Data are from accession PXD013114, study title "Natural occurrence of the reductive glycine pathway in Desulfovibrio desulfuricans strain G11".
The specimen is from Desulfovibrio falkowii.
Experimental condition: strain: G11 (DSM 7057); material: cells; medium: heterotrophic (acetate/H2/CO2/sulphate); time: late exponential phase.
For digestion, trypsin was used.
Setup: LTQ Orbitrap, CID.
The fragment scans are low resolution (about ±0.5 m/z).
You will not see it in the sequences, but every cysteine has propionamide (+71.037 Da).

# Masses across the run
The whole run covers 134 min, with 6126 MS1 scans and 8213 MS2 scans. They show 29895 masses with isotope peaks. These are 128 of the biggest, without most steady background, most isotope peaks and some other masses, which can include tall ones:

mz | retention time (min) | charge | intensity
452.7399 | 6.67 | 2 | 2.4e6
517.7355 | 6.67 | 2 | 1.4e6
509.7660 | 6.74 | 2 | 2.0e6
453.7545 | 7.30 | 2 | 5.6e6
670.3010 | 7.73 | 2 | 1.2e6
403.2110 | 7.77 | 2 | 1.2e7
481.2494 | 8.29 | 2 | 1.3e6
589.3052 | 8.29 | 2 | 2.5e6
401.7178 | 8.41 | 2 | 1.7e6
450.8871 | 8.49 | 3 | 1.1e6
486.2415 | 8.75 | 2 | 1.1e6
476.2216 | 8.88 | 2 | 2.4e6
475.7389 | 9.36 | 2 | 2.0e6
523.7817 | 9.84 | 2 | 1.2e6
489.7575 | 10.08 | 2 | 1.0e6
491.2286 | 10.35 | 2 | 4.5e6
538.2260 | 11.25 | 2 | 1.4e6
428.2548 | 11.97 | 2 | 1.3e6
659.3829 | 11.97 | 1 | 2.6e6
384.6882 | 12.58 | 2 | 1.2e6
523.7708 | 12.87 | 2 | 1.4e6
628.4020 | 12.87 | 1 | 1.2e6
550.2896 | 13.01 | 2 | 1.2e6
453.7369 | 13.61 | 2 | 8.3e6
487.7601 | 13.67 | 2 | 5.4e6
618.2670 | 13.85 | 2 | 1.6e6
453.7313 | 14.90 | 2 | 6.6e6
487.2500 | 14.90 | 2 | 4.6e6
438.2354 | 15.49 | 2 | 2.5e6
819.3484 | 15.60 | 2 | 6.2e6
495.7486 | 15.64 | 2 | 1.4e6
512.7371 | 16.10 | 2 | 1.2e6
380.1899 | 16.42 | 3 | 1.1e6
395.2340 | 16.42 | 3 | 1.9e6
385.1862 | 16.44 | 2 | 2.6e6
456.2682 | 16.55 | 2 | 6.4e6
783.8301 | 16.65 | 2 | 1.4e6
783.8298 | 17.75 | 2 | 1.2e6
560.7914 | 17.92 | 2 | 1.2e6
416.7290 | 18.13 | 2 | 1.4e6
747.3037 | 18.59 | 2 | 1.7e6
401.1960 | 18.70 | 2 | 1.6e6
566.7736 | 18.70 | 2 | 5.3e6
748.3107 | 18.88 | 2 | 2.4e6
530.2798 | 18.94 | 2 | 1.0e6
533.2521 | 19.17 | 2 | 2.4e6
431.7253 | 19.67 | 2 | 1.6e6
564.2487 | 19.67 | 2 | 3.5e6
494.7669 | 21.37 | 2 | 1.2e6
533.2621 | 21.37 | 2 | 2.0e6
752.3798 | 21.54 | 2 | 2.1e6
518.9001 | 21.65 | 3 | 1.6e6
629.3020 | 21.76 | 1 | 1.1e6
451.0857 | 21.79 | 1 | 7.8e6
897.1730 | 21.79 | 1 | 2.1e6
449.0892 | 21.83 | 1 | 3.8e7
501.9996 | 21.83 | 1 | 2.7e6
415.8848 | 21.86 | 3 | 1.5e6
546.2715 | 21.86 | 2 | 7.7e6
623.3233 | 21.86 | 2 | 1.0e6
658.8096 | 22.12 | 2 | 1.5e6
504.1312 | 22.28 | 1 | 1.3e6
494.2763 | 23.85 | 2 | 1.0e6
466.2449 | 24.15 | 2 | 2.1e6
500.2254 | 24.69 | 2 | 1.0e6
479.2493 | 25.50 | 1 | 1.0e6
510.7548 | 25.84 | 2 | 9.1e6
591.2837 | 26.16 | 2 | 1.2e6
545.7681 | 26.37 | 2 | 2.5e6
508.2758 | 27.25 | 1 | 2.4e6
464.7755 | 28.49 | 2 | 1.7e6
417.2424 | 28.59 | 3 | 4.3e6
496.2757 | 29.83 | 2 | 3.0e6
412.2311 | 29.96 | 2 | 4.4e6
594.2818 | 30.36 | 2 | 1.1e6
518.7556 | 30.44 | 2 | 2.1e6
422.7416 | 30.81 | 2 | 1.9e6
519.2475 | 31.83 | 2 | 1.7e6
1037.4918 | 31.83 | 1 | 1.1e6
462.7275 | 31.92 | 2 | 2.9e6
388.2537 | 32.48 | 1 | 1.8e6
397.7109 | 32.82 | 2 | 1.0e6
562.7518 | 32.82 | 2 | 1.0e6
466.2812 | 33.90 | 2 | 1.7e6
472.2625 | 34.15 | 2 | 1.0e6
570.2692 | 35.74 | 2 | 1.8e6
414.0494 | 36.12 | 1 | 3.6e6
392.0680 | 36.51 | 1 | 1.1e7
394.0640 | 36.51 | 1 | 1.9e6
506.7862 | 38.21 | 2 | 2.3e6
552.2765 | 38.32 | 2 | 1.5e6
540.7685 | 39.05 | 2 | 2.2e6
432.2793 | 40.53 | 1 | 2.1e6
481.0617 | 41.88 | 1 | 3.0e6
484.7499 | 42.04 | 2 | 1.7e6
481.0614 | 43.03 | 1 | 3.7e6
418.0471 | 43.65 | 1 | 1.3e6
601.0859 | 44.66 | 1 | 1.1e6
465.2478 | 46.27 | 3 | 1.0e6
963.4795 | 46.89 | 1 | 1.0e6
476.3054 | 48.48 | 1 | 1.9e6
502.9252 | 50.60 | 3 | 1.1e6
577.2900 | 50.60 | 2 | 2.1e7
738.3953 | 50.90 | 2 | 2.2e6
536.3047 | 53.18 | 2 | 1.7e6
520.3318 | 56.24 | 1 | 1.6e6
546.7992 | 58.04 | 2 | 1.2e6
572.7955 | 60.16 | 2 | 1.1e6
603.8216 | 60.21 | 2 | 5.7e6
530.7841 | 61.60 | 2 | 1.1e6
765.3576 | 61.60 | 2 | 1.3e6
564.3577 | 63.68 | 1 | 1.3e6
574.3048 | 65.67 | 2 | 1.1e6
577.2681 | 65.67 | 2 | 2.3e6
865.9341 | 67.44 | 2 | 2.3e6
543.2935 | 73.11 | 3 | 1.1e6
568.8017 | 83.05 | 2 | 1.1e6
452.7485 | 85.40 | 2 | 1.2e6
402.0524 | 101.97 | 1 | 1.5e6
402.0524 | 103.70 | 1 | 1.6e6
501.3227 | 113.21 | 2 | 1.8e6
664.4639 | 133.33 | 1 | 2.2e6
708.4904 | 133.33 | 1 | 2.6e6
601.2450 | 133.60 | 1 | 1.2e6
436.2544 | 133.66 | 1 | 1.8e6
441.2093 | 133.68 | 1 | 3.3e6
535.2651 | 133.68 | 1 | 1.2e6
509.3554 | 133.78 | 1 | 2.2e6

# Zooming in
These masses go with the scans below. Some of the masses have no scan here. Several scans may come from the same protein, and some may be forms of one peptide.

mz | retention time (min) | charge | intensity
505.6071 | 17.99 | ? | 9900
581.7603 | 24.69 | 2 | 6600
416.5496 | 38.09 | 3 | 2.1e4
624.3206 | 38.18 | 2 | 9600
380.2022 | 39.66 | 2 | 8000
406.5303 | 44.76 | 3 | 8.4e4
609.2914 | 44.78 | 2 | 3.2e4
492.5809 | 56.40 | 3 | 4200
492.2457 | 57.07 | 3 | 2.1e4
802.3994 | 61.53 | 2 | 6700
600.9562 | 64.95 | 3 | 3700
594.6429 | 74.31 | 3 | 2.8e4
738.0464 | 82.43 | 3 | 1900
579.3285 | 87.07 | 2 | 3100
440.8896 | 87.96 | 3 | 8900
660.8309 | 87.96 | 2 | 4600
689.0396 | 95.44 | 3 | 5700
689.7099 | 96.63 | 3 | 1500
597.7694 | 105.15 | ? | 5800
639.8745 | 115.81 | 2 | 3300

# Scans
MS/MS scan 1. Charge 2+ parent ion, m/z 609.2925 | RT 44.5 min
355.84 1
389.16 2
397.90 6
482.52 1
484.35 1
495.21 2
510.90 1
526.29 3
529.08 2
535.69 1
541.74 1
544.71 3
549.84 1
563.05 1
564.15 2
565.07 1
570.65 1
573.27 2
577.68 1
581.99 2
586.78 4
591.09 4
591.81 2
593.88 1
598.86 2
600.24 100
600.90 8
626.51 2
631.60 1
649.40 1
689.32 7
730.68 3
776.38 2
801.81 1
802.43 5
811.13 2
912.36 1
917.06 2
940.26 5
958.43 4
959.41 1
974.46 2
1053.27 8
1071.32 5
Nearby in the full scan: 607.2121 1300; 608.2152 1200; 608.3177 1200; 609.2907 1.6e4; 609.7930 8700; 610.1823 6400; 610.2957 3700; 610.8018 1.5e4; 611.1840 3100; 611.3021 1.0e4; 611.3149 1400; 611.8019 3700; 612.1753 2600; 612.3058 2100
Proposed peptide: EGNDLYHELK (99%)
Fragment annotation: p-H2O^2+ at 600.24; b9-H2O at 1053.27; y5 at 689.32; b4-H2O at 397.90; y6 at 802.43; b8-H2O at 940.26; b8 at 958.43; y4 at 526.29; y9^2+ at 544.71; y3 at 389.16; b8 isotope at 959.41

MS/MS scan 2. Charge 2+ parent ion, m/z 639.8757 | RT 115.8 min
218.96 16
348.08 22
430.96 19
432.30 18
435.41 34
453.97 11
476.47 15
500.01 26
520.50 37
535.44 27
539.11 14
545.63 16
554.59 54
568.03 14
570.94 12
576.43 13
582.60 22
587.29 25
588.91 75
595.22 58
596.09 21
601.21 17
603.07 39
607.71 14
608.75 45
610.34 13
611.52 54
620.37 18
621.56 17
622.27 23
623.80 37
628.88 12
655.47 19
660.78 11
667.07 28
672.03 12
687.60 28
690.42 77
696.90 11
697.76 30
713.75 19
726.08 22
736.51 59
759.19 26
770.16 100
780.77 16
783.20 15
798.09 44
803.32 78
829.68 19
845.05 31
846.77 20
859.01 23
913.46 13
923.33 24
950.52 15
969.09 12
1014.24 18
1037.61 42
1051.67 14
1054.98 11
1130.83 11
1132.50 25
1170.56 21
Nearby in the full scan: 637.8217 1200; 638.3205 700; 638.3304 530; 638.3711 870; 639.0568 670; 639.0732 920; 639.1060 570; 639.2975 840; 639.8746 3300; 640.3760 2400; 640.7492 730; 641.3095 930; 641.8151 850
Proposed peptide: VAASFLGLPLYK (99%)
Fragment annotation: y7 at 803.32; y6 at 690.42; y10^2+ at 554.59; y9 at 1037.61; b8 at 759.19; b11 at 1132.50; y8 at 950.52

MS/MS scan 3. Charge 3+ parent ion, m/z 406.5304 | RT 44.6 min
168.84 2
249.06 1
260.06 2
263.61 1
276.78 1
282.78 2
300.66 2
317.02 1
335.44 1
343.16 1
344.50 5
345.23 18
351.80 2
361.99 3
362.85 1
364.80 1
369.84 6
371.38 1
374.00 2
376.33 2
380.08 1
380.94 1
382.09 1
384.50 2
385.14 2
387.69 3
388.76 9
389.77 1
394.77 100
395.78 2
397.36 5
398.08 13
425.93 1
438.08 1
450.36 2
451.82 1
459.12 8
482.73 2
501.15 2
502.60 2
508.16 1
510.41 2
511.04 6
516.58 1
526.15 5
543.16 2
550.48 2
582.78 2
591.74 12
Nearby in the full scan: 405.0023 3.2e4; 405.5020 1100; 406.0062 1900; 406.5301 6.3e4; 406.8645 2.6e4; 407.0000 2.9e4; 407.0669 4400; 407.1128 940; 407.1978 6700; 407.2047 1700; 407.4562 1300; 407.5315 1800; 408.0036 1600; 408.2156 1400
Proposed peptide: EGNDLYHELK (99%)
Fragment annotation: y5^2+ at 345.23; b4-H2O at 398.08; y7^2+ at 459.12; y4 at 526.15

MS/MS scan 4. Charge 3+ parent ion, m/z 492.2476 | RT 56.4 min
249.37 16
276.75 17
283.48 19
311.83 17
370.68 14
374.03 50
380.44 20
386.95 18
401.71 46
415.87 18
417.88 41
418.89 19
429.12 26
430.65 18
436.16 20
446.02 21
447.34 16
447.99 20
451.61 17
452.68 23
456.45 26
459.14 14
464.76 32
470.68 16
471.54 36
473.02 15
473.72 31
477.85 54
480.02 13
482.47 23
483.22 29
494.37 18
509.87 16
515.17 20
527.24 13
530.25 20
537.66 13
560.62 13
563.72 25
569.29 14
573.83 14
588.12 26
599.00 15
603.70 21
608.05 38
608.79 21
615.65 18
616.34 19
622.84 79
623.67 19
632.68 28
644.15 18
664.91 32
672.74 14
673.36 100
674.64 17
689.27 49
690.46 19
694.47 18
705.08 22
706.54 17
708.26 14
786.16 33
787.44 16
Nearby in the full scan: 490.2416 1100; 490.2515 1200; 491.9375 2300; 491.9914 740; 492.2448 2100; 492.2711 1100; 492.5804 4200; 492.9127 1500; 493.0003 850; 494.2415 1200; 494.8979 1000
Proposed peptide: TREGNDLYHELK (45%) or something unlisted (55%)
Fragment annotation: b6 at 673.36; y5 at 689.27; y6^2+ at 401.71; b10^2+ at 608.05; b7 at 786.16; b11^2+ at 664.91; y5 isotope at 690.46; y7^2+ at 459.14

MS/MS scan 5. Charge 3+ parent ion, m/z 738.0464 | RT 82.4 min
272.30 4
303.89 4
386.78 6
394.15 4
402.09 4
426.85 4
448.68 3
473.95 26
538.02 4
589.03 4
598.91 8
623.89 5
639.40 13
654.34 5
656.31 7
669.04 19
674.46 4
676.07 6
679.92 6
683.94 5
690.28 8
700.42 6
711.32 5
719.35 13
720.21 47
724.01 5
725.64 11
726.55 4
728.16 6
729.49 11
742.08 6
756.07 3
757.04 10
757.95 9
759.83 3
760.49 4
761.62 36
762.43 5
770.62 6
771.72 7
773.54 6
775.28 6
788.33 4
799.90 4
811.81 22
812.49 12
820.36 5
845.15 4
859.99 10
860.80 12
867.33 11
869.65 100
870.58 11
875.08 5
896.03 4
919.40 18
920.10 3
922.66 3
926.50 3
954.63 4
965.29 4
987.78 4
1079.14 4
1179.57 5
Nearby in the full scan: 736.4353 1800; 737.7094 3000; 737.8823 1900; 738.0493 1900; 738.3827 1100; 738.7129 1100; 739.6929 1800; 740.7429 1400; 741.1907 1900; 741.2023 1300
Proposed peptide: GMDAVDTGQPIMVPVGKPSVGR via the M+1 peak (90%)
Fragment annotation: y17^2+ at 869.65; y15^2+ at 761.62; y16^2+ at 811.81; y13^2+ at 669.04; y18^2+ at 919.40; a8 at 719.35; y17-H2O^2+ or y17-NH3^2+ at 860.80; b7 at 690.28; y7 at 700.42

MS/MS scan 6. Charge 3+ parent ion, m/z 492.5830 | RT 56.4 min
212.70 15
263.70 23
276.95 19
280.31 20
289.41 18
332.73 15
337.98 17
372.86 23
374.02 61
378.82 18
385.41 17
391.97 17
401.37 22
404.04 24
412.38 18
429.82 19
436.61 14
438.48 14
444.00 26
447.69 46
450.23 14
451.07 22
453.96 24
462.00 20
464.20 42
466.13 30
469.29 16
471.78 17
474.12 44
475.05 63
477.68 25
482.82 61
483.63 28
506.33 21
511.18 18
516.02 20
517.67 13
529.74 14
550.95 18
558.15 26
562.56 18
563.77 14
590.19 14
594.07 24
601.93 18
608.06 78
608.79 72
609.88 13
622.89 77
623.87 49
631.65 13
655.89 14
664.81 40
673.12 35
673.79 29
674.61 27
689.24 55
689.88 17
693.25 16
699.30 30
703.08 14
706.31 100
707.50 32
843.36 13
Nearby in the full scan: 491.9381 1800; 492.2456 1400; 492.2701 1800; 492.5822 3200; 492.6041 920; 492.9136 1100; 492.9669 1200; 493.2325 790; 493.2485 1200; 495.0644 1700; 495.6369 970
Proposed peptide: TREGNDLYHELK via the M+1 peak (99%)
Fragment annotation: b10^2+ at 608.06; b8^2+ at 475.05; y5 at 689.24; b11^2+ at 664.81; b6 at 673.12; b4 at 444.00; b5 at 558.15; y4^2+ at 263.70

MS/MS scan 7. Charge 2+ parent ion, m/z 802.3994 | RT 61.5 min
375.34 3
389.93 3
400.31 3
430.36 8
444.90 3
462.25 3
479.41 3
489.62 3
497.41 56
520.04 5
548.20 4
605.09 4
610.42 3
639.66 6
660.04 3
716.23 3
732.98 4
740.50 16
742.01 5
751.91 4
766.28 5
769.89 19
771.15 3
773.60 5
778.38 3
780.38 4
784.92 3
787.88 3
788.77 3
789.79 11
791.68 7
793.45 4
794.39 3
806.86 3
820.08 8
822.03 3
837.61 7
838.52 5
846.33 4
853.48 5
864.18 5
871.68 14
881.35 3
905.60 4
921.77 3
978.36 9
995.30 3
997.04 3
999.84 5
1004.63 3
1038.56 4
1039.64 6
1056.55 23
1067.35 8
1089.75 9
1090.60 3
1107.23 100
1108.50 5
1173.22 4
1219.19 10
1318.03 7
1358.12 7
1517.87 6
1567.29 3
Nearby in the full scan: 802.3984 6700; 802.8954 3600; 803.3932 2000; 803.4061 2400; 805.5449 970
Proposed peptide: ATLVYGQMNEPPGAR (99%)
Fragment annotation: b10 at 1107.23; y5 at 497.41; y10 at 1056.55; y7 at 740.50; y8 at 871.68; b9 at 978.36; b10-H2O at 1089.75; y8-H2O at 853.48; y10-H2O at 1038.56; p-H2O^2+ at 793.45; b8-H2O at 846.33; y5-H2O at 479.41; y12^2+ at 660.04; y11^2+ at 610.42; y4 at 400.31

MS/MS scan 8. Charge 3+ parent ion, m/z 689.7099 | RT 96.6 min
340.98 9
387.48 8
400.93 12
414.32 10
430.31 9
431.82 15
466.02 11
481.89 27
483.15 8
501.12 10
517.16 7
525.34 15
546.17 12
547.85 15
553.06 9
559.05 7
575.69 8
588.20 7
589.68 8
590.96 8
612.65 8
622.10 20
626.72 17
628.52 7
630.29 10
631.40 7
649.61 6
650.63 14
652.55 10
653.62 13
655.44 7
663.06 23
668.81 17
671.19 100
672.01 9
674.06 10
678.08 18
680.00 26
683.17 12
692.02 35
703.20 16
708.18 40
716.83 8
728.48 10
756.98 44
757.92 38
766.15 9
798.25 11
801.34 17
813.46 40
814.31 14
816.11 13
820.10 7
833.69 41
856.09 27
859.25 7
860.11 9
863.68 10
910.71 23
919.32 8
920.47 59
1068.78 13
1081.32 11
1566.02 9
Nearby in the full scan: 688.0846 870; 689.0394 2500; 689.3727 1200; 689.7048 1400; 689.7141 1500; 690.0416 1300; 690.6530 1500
Proposed peptide: ILNVIGRPVDEMGPINAEK via the M+2 peak (98%)
Fragment annotation: y6 at 671.19; y17^2+ at 920.47; y14^2+ at 756.98; y15^2+ at 813.46; b9^2+ at 481.89; a5 at 525.34; y12^2+ at 650.63; p-H2O^3+ at 683.17; b8 at 863.68; y7 or y13^2+ at 728.48; y6 isotope at 672.01; y8^2+ at 430.31; b16^2+ at 860.11; y16^3+ at 575.69; y8 at 859.25

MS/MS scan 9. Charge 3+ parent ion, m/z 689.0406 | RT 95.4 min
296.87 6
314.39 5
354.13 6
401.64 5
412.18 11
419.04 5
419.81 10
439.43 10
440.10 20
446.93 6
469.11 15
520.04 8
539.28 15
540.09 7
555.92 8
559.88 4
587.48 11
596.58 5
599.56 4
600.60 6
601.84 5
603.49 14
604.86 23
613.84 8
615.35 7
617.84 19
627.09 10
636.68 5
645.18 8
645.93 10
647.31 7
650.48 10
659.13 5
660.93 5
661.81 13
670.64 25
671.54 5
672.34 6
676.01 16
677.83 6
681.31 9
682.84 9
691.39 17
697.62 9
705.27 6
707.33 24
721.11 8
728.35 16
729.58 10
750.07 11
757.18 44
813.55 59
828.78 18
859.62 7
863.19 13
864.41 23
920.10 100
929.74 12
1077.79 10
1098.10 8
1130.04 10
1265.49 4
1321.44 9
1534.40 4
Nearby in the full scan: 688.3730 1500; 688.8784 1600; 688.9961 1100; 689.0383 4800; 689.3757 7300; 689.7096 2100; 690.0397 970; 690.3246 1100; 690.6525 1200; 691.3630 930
Proposed peptide: ILNVIGRPVDEMGPINAEK (99%)
Fragment annotation: y17^2+ at 920.10; y15^2+ at 813.55; y14^2+ at 757.18; b4 at 440.10; y7 or y13^2+ at 728.35; b10^2+ at 539.28; y16^2+ or b8 at 863.19; a4 at 412.18; y12^2+ at 650.48; b13^2+ at 697.62; y17^3+ at 613.84

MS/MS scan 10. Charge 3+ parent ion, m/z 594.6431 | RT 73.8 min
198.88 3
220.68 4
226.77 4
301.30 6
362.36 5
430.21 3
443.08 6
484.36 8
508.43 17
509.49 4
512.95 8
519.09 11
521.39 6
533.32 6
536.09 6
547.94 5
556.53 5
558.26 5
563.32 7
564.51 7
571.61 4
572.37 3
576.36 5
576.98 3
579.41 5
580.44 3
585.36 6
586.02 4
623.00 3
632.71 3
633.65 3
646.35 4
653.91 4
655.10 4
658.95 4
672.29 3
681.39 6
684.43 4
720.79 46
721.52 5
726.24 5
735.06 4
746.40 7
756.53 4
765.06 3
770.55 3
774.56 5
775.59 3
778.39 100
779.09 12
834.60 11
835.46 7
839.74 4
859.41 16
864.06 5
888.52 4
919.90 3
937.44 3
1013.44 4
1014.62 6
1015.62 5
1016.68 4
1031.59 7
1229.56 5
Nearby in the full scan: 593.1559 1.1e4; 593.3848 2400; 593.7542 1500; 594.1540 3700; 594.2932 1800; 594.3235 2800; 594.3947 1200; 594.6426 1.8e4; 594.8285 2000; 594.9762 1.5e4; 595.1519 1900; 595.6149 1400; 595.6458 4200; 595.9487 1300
Proposed peptide: ILDPNVVGEEHYAVAR (99%)
Fragment annotation: y14^2+ at 778.39; y13^2+ at 720.79; y15^2+ at 834.60; y9 at 1031.59; y11 at 1229.56; y5 at 579.41; b9 at 937.44

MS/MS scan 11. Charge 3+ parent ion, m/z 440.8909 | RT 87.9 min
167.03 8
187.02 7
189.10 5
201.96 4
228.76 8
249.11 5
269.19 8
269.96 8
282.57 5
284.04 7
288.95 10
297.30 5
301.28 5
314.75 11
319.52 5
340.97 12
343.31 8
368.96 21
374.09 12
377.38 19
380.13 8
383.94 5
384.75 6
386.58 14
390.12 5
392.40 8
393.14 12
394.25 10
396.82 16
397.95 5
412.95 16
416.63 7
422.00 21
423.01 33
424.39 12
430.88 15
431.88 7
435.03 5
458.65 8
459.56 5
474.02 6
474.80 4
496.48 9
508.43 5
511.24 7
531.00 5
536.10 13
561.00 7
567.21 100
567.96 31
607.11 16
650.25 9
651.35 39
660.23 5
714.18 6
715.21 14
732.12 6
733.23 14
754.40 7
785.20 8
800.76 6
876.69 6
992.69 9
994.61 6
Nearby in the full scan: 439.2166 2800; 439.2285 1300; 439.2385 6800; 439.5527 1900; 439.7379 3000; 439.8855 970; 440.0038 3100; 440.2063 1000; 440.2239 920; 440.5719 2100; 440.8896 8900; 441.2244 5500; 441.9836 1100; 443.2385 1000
Proposed peptide: NHDEAFAYIIK (99%)
Fragment annotation: b5 at 567.21; y7^2+ at 412.95; y5 at 607.11; y4 at 536.10; b7^2+ at 393.14; b7 at 785.20; y6 at 754.40; b5^2+ at 284.04; b6 at 714.18

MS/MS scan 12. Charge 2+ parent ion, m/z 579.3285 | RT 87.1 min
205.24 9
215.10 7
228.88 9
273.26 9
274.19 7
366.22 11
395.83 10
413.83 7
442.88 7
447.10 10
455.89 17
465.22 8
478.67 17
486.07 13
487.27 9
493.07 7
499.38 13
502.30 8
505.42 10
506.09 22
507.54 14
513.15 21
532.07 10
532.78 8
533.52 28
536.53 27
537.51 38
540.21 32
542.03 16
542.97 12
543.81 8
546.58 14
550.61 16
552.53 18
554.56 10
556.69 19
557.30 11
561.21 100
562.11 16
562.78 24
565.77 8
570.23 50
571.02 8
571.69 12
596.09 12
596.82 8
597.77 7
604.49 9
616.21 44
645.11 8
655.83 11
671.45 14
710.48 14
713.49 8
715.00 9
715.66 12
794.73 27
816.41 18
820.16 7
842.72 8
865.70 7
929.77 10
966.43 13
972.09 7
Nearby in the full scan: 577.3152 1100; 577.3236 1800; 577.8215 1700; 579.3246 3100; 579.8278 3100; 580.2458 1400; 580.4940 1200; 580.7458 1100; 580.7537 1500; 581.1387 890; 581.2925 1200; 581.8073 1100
Proposed peptide: EVLTVNDLVR (99%)
Fragment annotation: p-H2O^2+ at 570.23; y5 at 616.21; y7 at 816.41; b5 at 542.03; b9-NH3 at 966.43; b2 at 228.88; y4 at 502.30; y8^2+ at 465.22

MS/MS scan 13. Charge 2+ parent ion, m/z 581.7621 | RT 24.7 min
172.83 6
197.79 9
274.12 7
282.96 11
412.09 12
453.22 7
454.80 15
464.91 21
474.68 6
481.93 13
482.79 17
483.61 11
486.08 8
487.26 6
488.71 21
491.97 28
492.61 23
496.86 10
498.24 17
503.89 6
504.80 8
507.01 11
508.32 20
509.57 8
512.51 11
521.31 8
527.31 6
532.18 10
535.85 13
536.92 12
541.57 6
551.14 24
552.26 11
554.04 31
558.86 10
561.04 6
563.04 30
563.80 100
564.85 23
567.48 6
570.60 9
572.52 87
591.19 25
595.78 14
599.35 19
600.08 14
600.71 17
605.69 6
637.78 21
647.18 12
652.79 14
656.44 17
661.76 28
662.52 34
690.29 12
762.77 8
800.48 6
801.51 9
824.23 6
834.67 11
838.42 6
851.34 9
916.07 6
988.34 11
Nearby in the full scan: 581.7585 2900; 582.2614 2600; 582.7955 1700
Proposed peptide: EAGDGAAVDAMR (99%)
Fragment annotation: b7 at 572.52; y6 at 662.52; y4 at 492.61; y10^2+ at 481.93

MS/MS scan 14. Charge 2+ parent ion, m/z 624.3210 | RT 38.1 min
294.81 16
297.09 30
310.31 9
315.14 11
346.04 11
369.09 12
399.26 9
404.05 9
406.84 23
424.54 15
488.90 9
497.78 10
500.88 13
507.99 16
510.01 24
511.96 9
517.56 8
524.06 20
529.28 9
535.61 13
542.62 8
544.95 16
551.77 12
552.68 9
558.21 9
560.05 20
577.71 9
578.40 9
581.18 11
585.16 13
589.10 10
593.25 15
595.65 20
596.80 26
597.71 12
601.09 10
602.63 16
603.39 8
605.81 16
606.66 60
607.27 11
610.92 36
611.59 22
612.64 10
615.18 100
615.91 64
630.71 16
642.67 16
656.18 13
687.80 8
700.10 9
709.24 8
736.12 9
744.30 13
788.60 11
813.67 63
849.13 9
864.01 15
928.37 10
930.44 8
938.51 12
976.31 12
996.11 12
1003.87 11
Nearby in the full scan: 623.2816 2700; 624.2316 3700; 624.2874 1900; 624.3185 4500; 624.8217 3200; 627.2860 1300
Proposed peptide: EAAYTTVISHR (99%)
Fragment annotation: p-H2O^2+ at 615.18; y7 at 813.67; y5 at 611.59; y5 isotope at 612.64; y3 at 399.26

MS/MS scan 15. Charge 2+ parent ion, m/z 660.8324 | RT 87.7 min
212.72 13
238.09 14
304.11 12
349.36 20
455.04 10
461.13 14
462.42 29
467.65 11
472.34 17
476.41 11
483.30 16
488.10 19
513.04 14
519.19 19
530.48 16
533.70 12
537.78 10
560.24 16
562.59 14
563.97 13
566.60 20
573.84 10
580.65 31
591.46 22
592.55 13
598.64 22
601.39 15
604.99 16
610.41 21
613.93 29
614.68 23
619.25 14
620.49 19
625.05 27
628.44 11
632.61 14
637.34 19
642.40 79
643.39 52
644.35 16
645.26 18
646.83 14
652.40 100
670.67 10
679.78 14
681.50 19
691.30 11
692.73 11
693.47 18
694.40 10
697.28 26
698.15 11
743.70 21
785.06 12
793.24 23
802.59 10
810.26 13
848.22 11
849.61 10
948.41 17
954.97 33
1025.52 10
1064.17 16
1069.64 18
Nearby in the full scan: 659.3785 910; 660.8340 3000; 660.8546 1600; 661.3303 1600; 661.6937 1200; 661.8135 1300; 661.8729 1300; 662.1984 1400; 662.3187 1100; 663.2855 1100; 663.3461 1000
Proposed peptide: NHDEAFAYIIK (95%)
Fragment annotation: y8 at 954.97; b6-NH3 at 697.28; y9 at 1069.64; b8 at 948.41; b6-NH3 isotope at 698.15

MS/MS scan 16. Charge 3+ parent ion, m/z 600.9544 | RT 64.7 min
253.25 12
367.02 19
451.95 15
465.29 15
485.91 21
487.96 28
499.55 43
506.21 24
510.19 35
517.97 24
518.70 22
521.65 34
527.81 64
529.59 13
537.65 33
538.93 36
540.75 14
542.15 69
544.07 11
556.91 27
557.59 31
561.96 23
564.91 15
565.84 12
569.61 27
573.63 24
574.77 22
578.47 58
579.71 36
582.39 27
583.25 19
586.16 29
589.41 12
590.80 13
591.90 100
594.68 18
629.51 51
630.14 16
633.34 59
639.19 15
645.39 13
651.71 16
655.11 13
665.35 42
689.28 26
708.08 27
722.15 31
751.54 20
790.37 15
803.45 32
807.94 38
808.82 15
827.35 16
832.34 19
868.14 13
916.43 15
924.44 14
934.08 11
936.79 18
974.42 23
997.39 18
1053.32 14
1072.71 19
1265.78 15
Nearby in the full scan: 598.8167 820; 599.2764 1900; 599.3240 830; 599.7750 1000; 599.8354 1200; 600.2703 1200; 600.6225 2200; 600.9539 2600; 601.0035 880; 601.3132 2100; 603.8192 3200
Proposed peptide: DGHVTSVGDEGGFAPNLK via the M+1 peak (80%) or something unlisted (20%)
Fragment annotation: y5 at 542.15; b11^2+ at 527.81; b13^2+ at 629.51; b10^2+ at 499.55; b14^2+ at 665.35; b5 at 510.19; y8 at 803.45; y6 at 689.28; b11-H2O^2+ at 518.70; b10 at 997.39; p-H2O^3+ at 594.68; b17^2+ at 827.35; b9 at 868.14

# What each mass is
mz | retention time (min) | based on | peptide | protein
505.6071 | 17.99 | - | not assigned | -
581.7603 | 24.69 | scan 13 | EAGDGAAVDAMR | glpX
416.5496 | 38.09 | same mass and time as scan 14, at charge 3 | EAAYTTVISHR | eno
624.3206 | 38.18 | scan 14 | EAAYTTVISHR | eno
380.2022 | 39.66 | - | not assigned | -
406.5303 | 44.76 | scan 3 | EGNDLYHELK | atpD
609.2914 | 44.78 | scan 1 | EGNDLYHELK | atpD
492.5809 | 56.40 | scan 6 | TREGNDLYHELK via the M+1 peak | atpD
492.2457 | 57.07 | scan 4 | TREGNDLYHELK (only a guess) | atpD, if the peptide is right
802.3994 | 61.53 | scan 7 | ATLVYGQMNEPPGAR | atpD
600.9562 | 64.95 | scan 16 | DGHVTSVGDEGGFAPNLK via the M+1 peak (uncertain) | eno, if the peptide is right
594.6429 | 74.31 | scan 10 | ILDPNVVGEEHYAVAR | atpD
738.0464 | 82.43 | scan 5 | GMDAVDTGQPIMVPVGKPSVGR via the M+1 peak | atpD
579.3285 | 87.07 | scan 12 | EVLTVNDLVR | glpX
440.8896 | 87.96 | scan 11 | NHDEAFAYIIK | eno
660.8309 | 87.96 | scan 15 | NHDEAFAYIIK | eno
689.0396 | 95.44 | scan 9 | ILNVIGRPVDEMGPINAEK | atpD
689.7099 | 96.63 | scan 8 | ILNVIGRPVDEMGPINAEK via the M+2 peak | atpD
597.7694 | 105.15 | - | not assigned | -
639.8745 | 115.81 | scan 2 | VAASFLGLPLYK | eno

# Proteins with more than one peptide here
- Scans 1, 3, 5, 6, 7, 8, 9 and 10: 6 peptides of ATP synthase subunit beta (atpD, A0ABQ0ECE4). These scans cover residues 72-112, 190-201, 209-223 and 351-366 of its 473 residues. Scan 4 may belong here too.
- Scans 2, 11, 14 and 15: 3 peptides of Enolase (eno, A0ABQ0ECT5). These scans cover residues 121-132, 214-224 and 356-366 of its 432 residues. Scan 16 may belong here too.
- Scans 12 and 13: 2 peptides of Fructose-1,6-bisphosphatase (glpX, A0ABQ0E9F0). These scans cover residues 34-45 and 257-266 of its 327 residues.